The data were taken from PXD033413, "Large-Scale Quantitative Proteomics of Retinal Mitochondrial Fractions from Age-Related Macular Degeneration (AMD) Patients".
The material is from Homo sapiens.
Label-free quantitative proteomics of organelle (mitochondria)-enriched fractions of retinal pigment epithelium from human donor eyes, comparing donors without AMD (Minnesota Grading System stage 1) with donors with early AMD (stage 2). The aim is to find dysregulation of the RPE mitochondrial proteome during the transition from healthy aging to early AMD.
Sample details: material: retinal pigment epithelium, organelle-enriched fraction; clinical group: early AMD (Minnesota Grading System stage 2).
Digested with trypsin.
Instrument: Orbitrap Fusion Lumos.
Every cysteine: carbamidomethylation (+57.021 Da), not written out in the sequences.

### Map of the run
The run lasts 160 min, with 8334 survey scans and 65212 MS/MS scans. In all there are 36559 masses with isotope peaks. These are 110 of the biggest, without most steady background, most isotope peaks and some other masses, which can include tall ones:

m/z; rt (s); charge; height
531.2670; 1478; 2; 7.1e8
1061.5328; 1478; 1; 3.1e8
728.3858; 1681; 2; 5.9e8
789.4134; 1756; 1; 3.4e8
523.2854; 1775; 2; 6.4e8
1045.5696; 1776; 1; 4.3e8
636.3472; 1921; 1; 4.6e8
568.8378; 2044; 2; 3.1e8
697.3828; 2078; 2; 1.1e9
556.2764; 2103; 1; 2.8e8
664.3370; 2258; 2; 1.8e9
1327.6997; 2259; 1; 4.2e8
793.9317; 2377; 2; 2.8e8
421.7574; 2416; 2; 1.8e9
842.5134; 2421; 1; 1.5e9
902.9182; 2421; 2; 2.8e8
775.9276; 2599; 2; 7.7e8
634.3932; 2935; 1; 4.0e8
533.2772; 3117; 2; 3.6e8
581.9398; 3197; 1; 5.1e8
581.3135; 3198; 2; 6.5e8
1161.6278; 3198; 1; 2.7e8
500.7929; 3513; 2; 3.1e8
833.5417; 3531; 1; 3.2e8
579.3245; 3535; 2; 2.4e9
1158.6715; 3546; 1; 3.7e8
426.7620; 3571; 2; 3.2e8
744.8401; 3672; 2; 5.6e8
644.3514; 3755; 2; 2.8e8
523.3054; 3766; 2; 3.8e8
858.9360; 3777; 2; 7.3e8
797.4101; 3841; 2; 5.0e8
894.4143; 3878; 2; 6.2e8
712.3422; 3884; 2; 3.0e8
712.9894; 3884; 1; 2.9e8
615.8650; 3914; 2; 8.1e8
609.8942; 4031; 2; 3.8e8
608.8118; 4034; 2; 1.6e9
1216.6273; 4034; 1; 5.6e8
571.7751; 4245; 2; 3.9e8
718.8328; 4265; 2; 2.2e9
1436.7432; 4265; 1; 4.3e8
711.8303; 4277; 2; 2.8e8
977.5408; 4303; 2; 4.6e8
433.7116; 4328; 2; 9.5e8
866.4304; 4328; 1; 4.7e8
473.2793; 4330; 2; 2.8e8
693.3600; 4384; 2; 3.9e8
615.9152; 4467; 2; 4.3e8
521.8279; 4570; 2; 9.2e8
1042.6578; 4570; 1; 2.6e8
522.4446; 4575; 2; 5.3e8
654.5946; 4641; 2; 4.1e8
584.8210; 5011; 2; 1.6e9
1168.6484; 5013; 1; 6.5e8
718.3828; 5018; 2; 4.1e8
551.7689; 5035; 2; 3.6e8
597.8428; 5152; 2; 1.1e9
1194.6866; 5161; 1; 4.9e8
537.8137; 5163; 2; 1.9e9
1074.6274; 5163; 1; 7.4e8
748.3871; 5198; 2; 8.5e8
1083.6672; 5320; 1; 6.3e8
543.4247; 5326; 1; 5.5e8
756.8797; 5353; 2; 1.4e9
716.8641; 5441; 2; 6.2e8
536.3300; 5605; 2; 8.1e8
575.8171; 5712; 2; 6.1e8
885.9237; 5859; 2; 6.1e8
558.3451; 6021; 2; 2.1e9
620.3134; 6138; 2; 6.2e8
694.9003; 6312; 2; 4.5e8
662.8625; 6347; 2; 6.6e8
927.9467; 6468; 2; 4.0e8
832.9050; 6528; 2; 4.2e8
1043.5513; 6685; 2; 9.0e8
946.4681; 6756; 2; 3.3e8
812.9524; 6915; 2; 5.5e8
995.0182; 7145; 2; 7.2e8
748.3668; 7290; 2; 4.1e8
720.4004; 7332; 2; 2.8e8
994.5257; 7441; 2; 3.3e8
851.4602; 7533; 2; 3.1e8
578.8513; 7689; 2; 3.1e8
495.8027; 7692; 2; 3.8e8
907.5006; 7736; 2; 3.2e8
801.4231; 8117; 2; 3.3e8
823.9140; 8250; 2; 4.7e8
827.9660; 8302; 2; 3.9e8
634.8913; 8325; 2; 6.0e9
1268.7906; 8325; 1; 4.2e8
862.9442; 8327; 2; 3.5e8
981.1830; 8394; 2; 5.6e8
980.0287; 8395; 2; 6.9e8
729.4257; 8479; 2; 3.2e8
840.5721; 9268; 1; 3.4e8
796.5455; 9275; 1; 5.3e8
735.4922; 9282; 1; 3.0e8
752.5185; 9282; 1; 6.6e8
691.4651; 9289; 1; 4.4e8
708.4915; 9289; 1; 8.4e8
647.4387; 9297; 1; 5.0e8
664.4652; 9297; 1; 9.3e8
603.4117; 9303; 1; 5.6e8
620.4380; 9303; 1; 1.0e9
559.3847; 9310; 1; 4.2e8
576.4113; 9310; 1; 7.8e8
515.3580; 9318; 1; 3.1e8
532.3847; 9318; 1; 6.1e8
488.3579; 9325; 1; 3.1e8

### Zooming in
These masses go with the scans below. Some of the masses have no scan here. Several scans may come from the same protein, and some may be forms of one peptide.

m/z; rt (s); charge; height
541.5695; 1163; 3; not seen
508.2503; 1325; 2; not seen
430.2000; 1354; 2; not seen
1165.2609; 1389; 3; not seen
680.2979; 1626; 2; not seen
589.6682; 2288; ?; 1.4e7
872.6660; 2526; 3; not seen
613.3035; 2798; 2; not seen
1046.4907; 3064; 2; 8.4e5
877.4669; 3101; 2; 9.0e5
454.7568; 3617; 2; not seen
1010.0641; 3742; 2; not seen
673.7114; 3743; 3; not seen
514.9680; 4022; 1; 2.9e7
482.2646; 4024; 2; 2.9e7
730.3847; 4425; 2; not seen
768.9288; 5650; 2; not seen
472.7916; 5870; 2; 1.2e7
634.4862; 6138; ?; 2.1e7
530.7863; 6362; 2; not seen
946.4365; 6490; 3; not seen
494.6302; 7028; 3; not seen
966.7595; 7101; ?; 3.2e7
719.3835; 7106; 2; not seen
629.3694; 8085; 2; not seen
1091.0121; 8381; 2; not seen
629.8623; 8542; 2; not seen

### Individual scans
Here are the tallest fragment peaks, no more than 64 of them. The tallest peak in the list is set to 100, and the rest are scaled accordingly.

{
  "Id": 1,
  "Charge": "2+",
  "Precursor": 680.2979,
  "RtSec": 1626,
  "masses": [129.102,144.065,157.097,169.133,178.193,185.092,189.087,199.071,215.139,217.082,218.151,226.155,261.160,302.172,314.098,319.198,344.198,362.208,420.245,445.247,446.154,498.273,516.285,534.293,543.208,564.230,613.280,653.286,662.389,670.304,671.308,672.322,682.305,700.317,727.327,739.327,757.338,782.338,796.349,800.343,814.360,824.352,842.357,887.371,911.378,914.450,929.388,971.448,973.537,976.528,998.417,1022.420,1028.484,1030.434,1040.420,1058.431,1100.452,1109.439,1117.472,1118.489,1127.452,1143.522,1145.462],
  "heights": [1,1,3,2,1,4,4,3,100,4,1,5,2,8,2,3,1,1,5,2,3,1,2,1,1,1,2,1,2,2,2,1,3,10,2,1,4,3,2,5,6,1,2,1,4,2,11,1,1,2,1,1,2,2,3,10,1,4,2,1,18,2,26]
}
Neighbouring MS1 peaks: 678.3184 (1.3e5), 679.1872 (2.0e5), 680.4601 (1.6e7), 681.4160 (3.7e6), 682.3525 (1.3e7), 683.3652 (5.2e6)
Hits: {"DTDGGPKEEESPV": 0.99}
From: Monocarboxylate transporter 1 (SLC16A1, P53985)
Ion assignments: int SP-CO 157.097, int SP 185.092, a2+ 189.087, b2-H2O+ 199.071, y2+ 215.139, b2+ 217.082, int PK 226.155, y3+ 302.172, b3-H2O+ 314.098, b5+ 446.154, b6+ 543.208, b11-H2O++ 564.230, int PKEEE 613.280, b7-H2O+ 653.286, b7+ 671.308, int PKEEES 700.317, b8-H2O+ 782.338, b8+ 800.343, b9-H2O+ 911.378, y8+ 914.450, b9+ 929.388, y10+ 1028.484, a10+ 1030.434, b10-H2O+ 1040.420, b10+ 1058.431, a11+ 1117.472, b11-H2O+ 1127.452, y11+ 1143.522, b11+ 1145.462

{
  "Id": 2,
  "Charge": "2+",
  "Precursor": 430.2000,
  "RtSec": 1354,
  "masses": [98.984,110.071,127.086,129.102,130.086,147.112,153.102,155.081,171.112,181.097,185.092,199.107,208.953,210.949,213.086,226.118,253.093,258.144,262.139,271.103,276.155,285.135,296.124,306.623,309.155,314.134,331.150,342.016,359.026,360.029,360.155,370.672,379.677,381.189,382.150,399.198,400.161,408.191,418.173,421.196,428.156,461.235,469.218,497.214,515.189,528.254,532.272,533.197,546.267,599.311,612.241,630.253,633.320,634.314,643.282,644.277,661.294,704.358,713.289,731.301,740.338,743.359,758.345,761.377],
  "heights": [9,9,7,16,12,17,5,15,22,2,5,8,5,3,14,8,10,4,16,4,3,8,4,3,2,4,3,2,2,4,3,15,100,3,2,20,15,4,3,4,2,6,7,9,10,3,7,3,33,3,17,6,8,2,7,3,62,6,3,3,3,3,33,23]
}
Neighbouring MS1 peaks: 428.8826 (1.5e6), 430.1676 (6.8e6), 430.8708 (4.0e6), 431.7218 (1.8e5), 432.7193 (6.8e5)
Hits: {"TPDFHDK": 0.99}
From: Cytochrome c oxidase subunit 7B, mitochondrial (COX7B, P24311)
Ion assignments: imm H 110.071, y1-H2O+ 129.102, y1-NH3+ 130.086, y1+ 147.112, a2+ 171.112, b2-H2O+ 181.097, int PD-CO 185.092, b2+ 199.107, int PD 213.086, int HD 253.093, y2+ 262.139, int FH 285.135, b3-H2O+ 296.124, b3+ 314.134, y5++ 331.150, int PDF 360.155, y6-H2O++ 370.672, y6++ 379.677, y3-H2O+ 381.189, y3+ 399.198, int DFH 400.161, precursor-H2O++ 421.196, int PDFH 497.214, int DFHD 515.189, y4-H2O+ 528.254, y4+ 546.267, int PDFHD 612.241, y5-H2O+ 643.282, y5+ 661.294, b6+ 713.289, y6-H2O+ 740.338, y6+ 758.345

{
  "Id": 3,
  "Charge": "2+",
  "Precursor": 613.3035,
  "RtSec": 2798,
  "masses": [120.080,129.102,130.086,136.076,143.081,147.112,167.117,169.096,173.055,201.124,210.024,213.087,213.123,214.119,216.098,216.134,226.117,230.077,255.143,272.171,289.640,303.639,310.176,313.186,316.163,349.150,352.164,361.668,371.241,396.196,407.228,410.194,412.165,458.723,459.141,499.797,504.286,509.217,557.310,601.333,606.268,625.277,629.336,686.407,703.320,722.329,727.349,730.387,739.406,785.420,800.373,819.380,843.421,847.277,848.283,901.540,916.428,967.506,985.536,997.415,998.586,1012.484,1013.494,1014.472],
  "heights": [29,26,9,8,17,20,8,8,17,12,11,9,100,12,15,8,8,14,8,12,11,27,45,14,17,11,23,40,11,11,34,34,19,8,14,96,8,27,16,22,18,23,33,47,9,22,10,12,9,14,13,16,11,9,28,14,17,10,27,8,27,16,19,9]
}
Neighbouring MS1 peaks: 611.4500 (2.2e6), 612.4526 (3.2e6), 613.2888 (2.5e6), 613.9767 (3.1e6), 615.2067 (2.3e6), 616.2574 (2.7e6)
Hits: {"AAAPGPCPPPPPP": 0.99}
From: Transmembrane glycoprotein NMB (GPNMB, Q14956)
Ion assignments: b2+ 143.081, y2+ 213.123, b3+ 214.119, int APG 226.117, y3+ 310.176, y4+ 407.228, int PGPC 412.165, y5+ 504.286, int PGPCP 509.217, y6+ 601.333, int PGPCPP 606.268, b7+ 625.277, b8+ 722.329, b9+ 819.380, b10+ 916.428, y10+ 1012.484, b11+ 1013.494

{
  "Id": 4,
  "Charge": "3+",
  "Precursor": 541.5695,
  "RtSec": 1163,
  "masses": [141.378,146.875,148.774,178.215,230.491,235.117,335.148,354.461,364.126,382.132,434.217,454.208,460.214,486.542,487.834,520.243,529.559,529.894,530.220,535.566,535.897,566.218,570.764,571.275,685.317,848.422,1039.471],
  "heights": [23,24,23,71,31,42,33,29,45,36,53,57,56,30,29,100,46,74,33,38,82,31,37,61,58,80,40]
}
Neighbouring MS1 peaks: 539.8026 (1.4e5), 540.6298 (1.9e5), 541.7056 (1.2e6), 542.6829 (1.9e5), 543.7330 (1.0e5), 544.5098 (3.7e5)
Hits: {"EDHTTPEQNHVCR": 0.99}
From: Monocarboxylate transporter 12 (SLC16A12, Q6ZSM3)
Ion assignments: y2+ 335.148, b3-H2O+ 364.126, b3+ 382.132, y3+ 434.217, y11+++ 460.214, y8++ 520.243, precursor-H2O+++ 535.566, precursor-NH3+++ 535.897, b5-H2O+ 566.218, y9++ 570.764, y4+ 571.275, y5+ 685.317, y8+ 1039.471

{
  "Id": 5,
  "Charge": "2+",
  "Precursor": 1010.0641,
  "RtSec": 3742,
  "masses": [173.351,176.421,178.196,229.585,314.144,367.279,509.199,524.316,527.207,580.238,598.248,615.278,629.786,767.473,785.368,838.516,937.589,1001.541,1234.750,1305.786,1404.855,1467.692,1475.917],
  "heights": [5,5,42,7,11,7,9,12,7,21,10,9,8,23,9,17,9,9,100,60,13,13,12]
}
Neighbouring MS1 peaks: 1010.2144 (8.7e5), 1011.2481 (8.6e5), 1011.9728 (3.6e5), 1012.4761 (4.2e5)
Hits: {"QGQETAVAPSLVAPALNKPK": 0.90}
From: Microtubule-associated protein RP/EB family member 1 (MAPRE1, Q15691)
Ion assignments: b3+ 314.144, int PALNK 524.316, b5-NH3+ 527.207, b6-NH3+ 598.248, b6+ 615.278, y7+ 767.473, b8+ 785.368, y8+ 838.516, y9+ 937.589, precursor-NH3++ 1001.541, y12+ 1234.750, y13+ 1305.786, y14+ 1404.855, y15+ 1475.917

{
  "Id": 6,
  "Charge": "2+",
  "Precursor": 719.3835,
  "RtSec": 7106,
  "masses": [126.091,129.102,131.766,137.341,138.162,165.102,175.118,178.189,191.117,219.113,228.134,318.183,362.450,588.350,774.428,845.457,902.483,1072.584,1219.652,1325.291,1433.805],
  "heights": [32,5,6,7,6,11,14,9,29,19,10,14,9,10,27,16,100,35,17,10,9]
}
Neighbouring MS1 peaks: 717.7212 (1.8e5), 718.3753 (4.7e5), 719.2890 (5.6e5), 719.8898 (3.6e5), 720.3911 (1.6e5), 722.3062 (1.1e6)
Hits: no peptide assigned

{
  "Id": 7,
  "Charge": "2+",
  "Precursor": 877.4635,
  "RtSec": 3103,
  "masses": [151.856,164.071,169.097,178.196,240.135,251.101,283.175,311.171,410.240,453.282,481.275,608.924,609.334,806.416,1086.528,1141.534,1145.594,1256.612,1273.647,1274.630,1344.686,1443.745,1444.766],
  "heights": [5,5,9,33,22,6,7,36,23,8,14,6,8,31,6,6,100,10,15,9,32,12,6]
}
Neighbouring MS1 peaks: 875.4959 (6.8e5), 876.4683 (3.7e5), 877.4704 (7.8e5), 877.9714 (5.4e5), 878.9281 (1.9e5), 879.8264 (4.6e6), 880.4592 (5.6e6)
Hits: {"PAAAVAQPLEPGPGPPER": 0.90}
From: BTB/POZ domain-containing protein KCTD2 (KCTD2, Q14681)
Ion assignments: b2+ 169.097, b3+ 240.135, a4+ 283.175, b4+ 311.171, b5+ 410.240, a6+ 453.282, b6+ 481.275, b7+ 609.334, y8+ 806.416, y11+ 1145.594, y12-NH3+ 1256.612, y12+ 1273.647, y13+ 1344.686, y14+ 1443.745

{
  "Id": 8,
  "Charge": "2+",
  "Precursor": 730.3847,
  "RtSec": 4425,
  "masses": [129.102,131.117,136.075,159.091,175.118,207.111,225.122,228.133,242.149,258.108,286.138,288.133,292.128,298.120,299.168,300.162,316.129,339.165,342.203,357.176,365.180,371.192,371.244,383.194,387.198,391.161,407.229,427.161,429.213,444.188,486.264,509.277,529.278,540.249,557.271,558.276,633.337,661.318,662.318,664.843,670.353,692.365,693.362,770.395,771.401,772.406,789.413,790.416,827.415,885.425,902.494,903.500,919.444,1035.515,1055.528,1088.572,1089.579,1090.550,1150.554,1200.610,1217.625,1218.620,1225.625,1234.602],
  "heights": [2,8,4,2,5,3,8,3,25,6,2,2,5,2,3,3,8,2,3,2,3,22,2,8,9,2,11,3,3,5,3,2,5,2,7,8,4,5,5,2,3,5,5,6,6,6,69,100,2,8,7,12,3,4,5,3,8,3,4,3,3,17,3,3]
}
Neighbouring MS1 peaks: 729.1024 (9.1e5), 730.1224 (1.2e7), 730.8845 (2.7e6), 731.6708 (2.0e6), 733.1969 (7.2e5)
Hits: unassigned
Seems to contain ions of: IQEWIPPSTPYK/2 at m/z 729.88, with b2+ 242.149, b3+ 371.192, y3+ 407.229, b4+ 557.271, b5+ 670.353, y6+ 692.365, y7+ 789.413, y8+ 902.494, y9+ 1088.572, y10+ 1217.625

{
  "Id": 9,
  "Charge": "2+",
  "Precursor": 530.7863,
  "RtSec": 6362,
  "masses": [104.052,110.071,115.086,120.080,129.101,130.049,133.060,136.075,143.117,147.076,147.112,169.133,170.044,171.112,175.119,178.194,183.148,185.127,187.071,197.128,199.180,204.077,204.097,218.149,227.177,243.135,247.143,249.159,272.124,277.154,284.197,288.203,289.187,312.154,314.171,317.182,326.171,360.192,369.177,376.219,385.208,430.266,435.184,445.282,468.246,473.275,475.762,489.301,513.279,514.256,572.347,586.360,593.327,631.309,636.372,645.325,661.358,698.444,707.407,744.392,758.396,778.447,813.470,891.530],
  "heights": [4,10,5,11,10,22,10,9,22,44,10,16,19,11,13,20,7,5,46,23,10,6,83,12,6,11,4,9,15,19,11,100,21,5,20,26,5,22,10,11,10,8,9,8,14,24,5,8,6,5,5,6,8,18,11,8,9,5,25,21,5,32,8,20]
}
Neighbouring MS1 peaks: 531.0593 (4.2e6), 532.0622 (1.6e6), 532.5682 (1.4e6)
Hits: {"VGDPVYLLGQ": 0.99}
From: Mitochondrial amidoxime-reducing component 1 (MTARC1, Q5VT66)
Ion assignments: a2+ 129.101, y1-NH3+ 130.049, imm Y 136.075, y1+ 147.076, y2-NH3+ 187.071, y2+ 204.097, b3+ 272.124, int DPV 312.154, y3+ 317.182, int PVY 360.192, b4+ 369.177, y4+ 430.266, b5+ 468.246, int PVYL 473.275, int PVYLL 586.360, y5+ 593.327, b6+ 631.309, b7+ 744.392
Probably co-isolated: GILAAFLTQK/2 at m/z 531.32, with y1+ 147.112, b2+ 171.112, b3+ 284.197, y3+ 376.219, y4+ 489.301, y5+ 636.372, y6+ 707.407, y7+ 778.447, y8+ 891.530

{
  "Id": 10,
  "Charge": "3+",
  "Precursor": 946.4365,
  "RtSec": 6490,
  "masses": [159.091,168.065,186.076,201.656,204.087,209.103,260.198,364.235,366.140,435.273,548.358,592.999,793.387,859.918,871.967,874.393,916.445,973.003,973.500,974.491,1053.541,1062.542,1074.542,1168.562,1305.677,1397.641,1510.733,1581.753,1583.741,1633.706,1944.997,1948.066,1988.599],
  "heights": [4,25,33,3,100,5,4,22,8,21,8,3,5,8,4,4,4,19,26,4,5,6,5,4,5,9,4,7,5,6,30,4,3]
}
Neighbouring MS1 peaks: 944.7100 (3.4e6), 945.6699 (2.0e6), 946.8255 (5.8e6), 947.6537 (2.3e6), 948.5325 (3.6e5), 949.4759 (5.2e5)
Hits: no peptide assigned

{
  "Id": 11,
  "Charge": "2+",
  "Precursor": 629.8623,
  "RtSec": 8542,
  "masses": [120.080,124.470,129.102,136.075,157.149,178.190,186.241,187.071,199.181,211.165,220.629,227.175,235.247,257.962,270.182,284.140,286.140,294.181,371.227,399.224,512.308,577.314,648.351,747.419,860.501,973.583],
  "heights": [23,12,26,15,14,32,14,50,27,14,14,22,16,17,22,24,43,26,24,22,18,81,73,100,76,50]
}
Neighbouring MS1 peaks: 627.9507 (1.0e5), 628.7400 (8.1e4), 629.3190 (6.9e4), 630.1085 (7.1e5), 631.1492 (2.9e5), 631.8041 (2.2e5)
Hits: {"Q[+0.9840]GVLLVAPWFK": 0.98}
From: Solute carrier family 23 member 2 (SLC23A2, Q9UGH3)
Ion assignments: imm F 120.080, y1-H2O+ 129.102, b2+ 187.071, int LL-CO 199.181, int LL 227.175, int GVL 270.182, int PW 284.140, b3+ 286.140, y2+ 294.181, a4+ 371.227, b4+ 399.224, b5+ 512.308, y4+ 577.314, y5+ 648.351, y6+ 747.419, y7+ 860.501, y8+ 973.583

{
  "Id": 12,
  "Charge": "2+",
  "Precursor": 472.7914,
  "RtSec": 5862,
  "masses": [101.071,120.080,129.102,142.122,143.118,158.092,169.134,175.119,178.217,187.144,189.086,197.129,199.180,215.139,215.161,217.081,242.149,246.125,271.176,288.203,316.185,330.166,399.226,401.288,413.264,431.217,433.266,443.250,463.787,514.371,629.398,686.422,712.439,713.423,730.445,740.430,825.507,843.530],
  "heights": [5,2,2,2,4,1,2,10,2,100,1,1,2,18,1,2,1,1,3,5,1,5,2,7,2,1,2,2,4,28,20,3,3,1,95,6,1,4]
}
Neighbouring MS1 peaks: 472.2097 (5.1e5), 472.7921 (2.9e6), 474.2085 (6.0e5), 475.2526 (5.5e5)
Hits: {"TLTDLLLR": 0.99}
From: Wolframin (WFS1, O76024)
Ion assignments: y1-NH3+ 158.092, y1+ 175.119, a2+ 187.144, int TD-CO 189.086, b2-H2O+ 197.129, b2+ 215.139, int TD 217.081, y2-NH3+ 271.176, y2+ 288.203, b3+ 316.185, int LTD 330.166, y3+ 401.288, y7-H2O++ 413.264, b4+ 431.217, int LTDL 443.250, precursor-H2O++ 463.787, y4+ 514.371, y5+ 629.398, y6-H2O+ 712.439, y6-NH3+ 713.423, y6+ 730.445, y7+ 843.530

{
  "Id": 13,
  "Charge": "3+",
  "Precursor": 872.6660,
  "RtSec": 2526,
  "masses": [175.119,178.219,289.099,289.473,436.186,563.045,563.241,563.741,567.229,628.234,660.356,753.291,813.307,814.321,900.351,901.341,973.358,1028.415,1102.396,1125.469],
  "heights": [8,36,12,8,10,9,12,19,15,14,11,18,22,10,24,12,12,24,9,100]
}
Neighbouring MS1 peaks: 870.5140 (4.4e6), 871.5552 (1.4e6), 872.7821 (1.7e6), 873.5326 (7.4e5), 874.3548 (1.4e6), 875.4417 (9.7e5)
Hits: {"GHCLCGQCQCTEPGAFGEMCEK": 0.90}
From: Integrin beta-5 (ITGB5, P18084)
Ion assignments: int QC 289.099, y3+ 436.186, y10++ 563.241, y4+ 567.229, b5+ 628.234, y6+ 753.291, b7+ 813.307, y7+ 900.351, b8+ 973.358, y9+ 1028.415, y10+ 1125.469

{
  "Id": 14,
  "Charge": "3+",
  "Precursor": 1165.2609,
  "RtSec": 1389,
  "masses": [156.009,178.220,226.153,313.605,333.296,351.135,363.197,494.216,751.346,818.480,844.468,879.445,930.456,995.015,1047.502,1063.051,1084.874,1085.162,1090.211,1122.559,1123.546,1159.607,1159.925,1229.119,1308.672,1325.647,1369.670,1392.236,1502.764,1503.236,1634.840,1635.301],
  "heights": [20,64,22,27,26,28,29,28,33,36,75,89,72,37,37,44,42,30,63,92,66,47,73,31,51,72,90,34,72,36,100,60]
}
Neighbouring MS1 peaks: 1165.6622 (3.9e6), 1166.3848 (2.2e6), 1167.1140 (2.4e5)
Hits: {"KPPPAPQQPPPPPAPHPQQHPQQHPQNQAHGK": 0.60}
From: Cytoskeleton-associated protein 4 (CKAP4, Q07065), if the peptide is right
Ion assignments: b2+ 226.153, b8+ 844.468, y8+ 879.445, y16++ 930.456, y18++ 1047.502, b20++ 1063.051, y30+++ 1090.211, y31+++ 1122.559, precursor-NH3+++ 1159.607, y24++ 1325.647, y12+ 1369.670, y30++ 1634.840

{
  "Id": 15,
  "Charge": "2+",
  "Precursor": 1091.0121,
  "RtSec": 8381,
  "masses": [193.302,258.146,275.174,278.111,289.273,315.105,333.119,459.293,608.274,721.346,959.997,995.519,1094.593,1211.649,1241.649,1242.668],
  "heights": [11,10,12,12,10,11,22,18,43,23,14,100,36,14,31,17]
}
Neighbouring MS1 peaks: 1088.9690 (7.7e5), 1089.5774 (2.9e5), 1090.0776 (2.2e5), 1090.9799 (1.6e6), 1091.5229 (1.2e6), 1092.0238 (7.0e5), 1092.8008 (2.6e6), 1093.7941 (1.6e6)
Hits: {"MSNYDTDLFVPYFEAIQK": 0.90}
From: Alanine--tRNA ligase, cytoplasmic (AARS1, P49588)
Ion assignments: y2-NH3+ 258.146, y2+ 275.174, b3+ 333.119, y4+ 459.293, int PYFEA 608.274, y8+ 995.519, y9+ 1094.593, y10+ 1241.649

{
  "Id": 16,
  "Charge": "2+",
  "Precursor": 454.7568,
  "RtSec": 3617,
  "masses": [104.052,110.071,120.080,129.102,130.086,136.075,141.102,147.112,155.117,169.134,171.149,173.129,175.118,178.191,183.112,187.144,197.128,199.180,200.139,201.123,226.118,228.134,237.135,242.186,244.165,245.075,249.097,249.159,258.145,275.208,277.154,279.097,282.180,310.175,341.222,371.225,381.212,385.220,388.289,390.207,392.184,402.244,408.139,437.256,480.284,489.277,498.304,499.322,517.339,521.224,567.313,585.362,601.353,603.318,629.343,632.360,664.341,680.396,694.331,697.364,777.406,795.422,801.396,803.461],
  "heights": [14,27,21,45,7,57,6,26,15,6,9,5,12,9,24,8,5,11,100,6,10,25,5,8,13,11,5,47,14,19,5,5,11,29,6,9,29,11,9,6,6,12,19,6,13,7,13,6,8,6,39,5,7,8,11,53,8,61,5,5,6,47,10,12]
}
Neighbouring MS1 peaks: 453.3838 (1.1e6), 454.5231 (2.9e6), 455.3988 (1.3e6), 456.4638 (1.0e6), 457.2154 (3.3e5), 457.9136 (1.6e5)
Hits: {"LYDEIKK": 0.50, "LYDELKK": 0.50}
The sequence fits with Ile and with Leu.
From: ADP/ATP translocase 1 (SLC25A4, P12235) (or a close relative)
Ion assignments, assuming the first: y1-H2O+ 129.102, y1-NH3+ 130.086, imm Y 136.075, y1+ 147.112, a2+ 249.159, y2+ 275.208, b2+ 277.154, y3+ 388.289, b3+ 392.184, int YDE 408.139, y4-H2O+ 499.322, y4+ 517.339, b4+ 521.224, y5+ 632.360, y6-H2O+ 777.406, y6+ 795.422

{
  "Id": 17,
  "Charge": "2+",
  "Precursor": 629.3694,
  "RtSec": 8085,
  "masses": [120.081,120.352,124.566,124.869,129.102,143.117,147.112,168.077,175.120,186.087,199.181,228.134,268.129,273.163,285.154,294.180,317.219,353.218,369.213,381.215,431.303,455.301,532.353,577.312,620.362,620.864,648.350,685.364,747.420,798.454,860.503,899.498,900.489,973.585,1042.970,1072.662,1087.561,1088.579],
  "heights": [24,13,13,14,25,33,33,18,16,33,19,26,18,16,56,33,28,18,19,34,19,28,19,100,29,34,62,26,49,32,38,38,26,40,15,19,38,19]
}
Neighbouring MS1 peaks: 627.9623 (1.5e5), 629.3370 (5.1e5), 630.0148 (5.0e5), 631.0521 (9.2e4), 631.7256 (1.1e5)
Compared with scan 11, the neutral mass is about 0.99 Da lighter. The peaks in common include that scan's y2+, y4+, y5+, y6+, y7+ and y8+. Shifted by that mass: that scan's b2+ to 186.087, b3+ to 285.154.
Hits: {"QGVLLVAPWFK": 0.99}
From: Solute carrier family 23 member 2 (SLC23A2, Q9UGH3)
Ion assignments: imm F 120.081, y1-H2O+ 129.102, y1+ 147.112, b2-H2O+ 168.077, b2+ 186.087, b3-NH3+ 268.129, b3+ 285.154, y2+ 294.180, b4-NH3+ 381.215, y4+ 577.312, precursor-H2O++ 620.362, precursor-H2O++ isotope 620.864, y5+ 648.350, y6+ 747.420, y7+ 860.503, y8+ 973.585, y9+ 1072.662

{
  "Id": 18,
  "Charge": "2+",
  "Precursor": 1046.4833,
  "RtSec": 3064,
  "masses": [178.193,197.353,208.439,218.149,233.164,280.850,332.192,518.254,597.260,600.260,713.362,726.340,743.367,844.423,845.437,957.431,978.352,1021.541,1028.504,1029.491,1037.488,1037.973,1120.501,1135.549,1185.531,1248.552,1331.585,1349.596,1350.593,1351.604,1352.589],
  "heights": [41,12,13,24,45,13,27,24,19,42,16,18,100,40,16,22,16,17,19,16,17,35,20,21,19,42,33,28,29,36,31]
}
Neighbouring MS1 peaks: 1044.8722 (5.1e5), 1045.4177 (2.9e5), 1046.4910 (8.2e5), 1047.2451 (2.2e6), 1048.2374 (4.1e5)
Hits: {"FIIDDHTDYQTPQGENAK": 0.90}
From: Solute carrier organic anion transporter family member 1C1 (SLCO1C1, Q9NYB5)
Ion assignments: y2+ 218.149, a2+ 233.164, y3+ 332.192, y5+ 518.254, int PQGENA 597.260, y7-NH3+ 726.340, y7+ 743.367, y8+ 844.423, b8+ 957.431, precursor-H2O++ 1037.488, precursor-NH3++ 1037.973, b9+ 1120.501, y10+ 1135.549, b10+ 1248.552, b11-H2O+ 1331.585, b11+ 1349.596, b11+ isotope 1350.593, y12+ 1351.604

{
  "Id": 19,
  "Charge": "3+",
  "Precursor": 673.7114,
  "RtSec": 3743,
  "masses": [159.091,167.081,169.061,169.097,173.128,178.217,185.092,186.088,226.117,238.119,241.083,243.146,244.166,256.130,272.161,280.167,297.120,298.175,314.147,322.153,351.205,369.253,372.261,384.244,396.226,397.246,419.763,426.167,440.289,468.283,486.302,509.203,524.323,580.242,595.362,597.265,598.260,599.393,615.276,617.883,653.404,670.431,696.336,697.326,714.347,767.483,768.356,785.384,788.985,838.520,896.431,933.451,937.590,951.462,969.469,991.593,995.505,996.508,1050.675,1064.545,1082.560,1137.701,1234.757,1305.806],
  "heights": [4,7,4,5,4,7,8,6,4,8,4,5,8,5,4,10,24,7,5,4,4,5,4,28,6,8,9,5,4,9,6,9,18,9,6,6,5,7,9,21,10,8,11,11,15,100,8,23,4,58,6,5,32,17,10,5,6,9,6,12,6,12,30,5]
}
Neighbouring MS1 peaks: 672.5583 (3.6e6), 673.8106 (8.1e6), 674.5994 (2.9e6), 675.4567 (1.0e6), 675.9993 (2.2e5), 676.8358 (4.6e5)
Same neutral mass as scan 5, at another charge and at about the same time. Shared peaks include scan 5's b3+, b6+, b8+, y7+, y8+, y9+, y12+ and y13+.
Hits: {"QGQETAVAPSLVAPALNKPK": 0.99}
From: Microtubule-associated protein RP/EB family member 1 (MAPRE1, Q15691)
Ion assignments: int PS-H2O 167.081, b2-NH3+ 169.061, int AP 169.097, int PS 185.092, b2+ 186.088, int APS-H2O 238.119, int NK 243.146, y2+ 244.166, int APS 256.130, int TAV 272.161, int PSL-H2O 280.167, b3-NH3+ 297.120, int PSL 298.175, b3+ 314.147, y3+ 372.261, y7++ 384.244, int PALN 396.226, int PSLV 397.246, y8++ 419.763, b4-NH3+ 426.167, int PSLVA 468.283, y4+ 486.302, int PALNK 524.323, b6-H2O+ 597.265, y5+ 599.393, b6+ 615.276, y12++ 617.883, y13++ 653.404, y6+ 670.431, b7-H2O+ 696.336, b7-NH3+ 697.326, b7+ 714.347, y7+ 767.483, b8-NH3+ 768.356, b8+ 785.384, y16++ 788.985, y8+ 838.520, y9+ 937.590, b10-H2O+ 951.462, b10+ 969.469, y10+ 1050.675, b11-H2O+ 1064.545, b11+ 1082.560, y11+ 1137.701, y12+ 1234.757, y13+ 1305.806

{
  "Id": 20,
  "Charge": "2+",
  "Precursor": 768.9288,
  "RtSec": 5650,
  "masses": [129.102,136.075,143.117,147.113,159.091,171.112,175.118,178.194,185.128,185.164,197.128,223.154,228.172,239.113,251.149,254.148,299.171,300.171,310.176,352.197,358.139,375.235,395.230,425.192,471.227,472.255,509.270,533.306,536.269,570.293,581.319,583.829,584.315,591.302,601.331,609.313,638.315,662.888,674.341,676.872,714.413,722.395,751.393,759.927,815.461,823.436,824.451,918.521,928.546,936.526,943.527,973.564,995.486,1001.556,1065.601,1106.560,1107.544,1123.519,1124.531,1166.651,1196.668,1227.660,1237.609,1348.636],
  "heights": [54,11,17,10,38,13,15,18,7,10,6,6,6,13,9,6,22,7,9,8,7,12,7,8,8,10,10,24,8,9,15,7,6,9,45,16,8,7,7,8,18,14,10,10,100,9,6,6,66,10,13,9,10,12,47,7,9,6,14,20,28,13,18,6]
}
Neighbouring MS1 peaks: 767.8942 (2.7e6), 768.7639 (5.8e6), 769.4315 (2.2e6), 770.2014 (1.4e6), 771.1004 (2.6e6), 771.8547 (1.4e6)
Hits: {"IAWTHITIPESLR": 0.99}
From: Toll-interacting protein (TOLLIP, Q9H0E2)
Ion assignments: imm W 159.091, y1+ 175.118, b2+ 185.128, int HI-CO 223.154, int TH 239.113, int HI 251.149, int THI 352.197, y3+ 375.235, int WTH 425.192, b4+ 472.255, y9++ 533.306, a5+ 581.319, y10++ 583.829, b5-H2O+ 591.302, y5+ 601.331, b5+ 609.313, y11++ 676.872, y6+ 714.413, b6+ 722.395, precursor-H2O++ 759.927, y7+ 815.461, b8-H2O+ 918.521, y8+ 928.546, b8+ 936.526, y9+ 1065.601, y10+ 1166.651
Probably co-isolated: AVQLENELENFTK/2 at m/z 767.89, with y1+ 147.113, b2+ 171.112, b3+ 299.171, y3+ 395.230, y4+ 509.270, y5+ 638.315, y6+ 751.393, y9+ 1123.519

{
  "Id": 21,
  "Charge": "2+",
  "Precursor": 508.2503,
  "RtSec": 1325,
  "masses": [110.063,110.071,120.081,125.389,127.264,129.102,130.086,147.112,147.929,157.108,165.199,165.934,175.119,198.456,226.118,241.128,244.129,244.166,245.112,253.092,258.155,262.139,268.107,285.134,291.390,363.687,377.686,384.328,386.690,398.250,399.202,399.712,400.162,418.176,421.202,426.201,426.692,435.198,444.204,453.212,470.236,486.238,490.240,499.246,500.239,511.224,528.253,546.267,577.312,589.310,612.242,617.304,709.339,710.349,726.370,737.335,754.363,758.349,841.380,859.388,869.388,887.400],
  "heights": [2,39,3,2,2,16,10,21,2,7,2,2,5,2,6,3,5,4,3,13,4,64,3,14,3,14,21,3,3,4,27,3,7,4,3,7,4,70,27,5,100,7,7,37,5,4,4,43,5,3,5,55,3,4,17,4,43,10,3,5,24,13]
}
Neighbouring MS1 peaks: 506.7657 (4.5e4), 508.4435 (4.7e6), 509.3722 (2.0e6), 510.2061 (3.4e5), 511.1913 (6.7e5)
Against scan 2, this peptide measures about 156.10 Da heavier. Recurring here: that scan's y1+, y2+, y3+, y4+ and y6+. Shifted by that mass: that scan's b3+ to 470.236 (b4+ here), b6+ to 869.388 (b7+ here).
Hits: {"RTPDFHDK": 0.99}
From: Cytochrome c oxidase subunit 7B, mitochondrial (COX7B, P24311)
Ion assignments: imm H 110.071, imm F 120.081, y1-H2O+ 129.102, y1-NH3+ 130.086, y1+ 147.112, b2-NH3+ 241.128, y2-H2O+ 244.129, y2-NH3+ 245.112, int HD 253.092, b2+ 258.155, y2+ 262.139, int FH 285.134, b6++ 377.686, y3+ 399.202, int DFH 400.162, b7++ 435.198, b4-NH3+ 453.212, b4+ 470.236, precursor-H2O++ 499.246, y4-H2O+ 528.253, y4+ 546.267, a5+ 589.310, int PDFHD 612.242, b5+ 617.304, a6+ 726.370, b6-NH3+ 737.335, b6+ 754.363, y6+ 758.349, y7-H2O+ 841.380, y7+ 859.388, b7+ 869.388

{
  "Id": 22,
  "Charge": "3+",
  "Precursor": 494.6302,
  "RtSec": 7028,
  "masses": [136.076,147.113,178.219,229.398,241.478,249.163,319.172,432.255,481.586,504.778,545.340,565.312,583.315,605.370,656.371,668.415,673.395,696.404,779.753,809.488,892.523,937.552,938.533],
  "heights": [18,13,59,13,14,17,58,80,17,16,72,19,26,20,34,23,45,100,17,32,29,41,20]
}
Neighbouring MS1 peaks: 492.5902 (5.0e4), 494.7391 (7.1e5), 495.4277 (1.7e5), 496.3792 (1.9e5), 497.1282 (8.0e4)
Hits: {"ERPLSLLQLLGSR": 0.99}
From: Solute carrier family 2, facilitated glucose transporter member 4 (SLC2A4, P14672)
Ion assignments: y3+ 319.172, y4+ 432.255, y5+ 545.340, b5-H2O+ 565.312, b5+ 583.315, y6-NH3+ 656.371, y12-NH3++ 668.415, y6+ 673.395, b6+ 696.404, b7+ 809.488, b8+ 937.552

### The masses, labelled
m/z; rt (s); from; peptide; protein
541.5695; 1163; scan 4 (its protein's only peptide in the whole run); EDHTTPEQNHVCR; SLC16A12 (rests on one peptide)
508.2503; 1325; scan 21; RTPDFHDK; COX7B
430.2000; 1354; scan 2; TPDFHDK; COX7B
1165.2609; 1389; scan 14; KPPPAPQQPPPPPAPHPQQHPQQHPQNQAHGK (uncertain); CKAP4, if the peptide is right
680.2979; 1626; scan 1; DTDGGPKEEESPV; SLC16A1
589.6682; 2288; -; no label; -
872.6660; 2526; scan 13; GHCLCGQCQCTEPGAFGEMCEK; ITGB5
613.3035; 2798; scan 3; AAAPGPCPPPPPP; GPNMB
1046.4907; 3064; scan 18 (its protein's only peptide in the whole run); FIIDDHTDYQTPQGENAK; SLCO1C1 (rests on one peptide)
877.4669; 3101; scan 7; PAAAVAQPLEPGPGPPER; KCTD2
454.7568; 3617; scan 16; LYDEIKK (I or L uncertain); SLC25A4 (or a close relative)
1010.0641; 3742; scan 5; QGQETAVAPSLVAPALNKPK; MAPRE1
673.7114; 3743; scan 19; QGQETAVAPSLVAPALNKPK; MAPRE1
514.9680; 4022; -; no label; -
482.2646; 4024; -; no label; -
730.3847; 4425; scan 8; no label; -
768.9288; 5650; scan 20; IAWTHITIPESLR; TOLLIP
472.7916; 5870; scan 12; TLTDLLLR; WFS1
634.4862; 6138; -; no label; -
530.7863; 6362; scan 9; VGDPVYLLGQ; MTARC1
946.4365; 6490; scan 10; no label; -
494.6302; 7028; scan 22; ERPLSLLQLLGSR; SLC2A4
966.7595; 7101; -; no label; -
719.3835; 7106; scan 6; no label; -
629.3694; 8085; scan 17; QGVLLVAPWFK; SLC23A2
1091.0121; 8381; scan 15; MSNYDTDLFVPYFEAIQK; AARS1
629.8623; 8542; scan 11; Q[+0.9840]GVLLVAPWFK; SLC23A2

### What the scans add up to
- Scans 2 and 21: 2 peptides of Cytochrome c oxidase subunit 7B, mitochondrial (COX7B, P24311). These scans cover residues 29-36 of its 80 residues.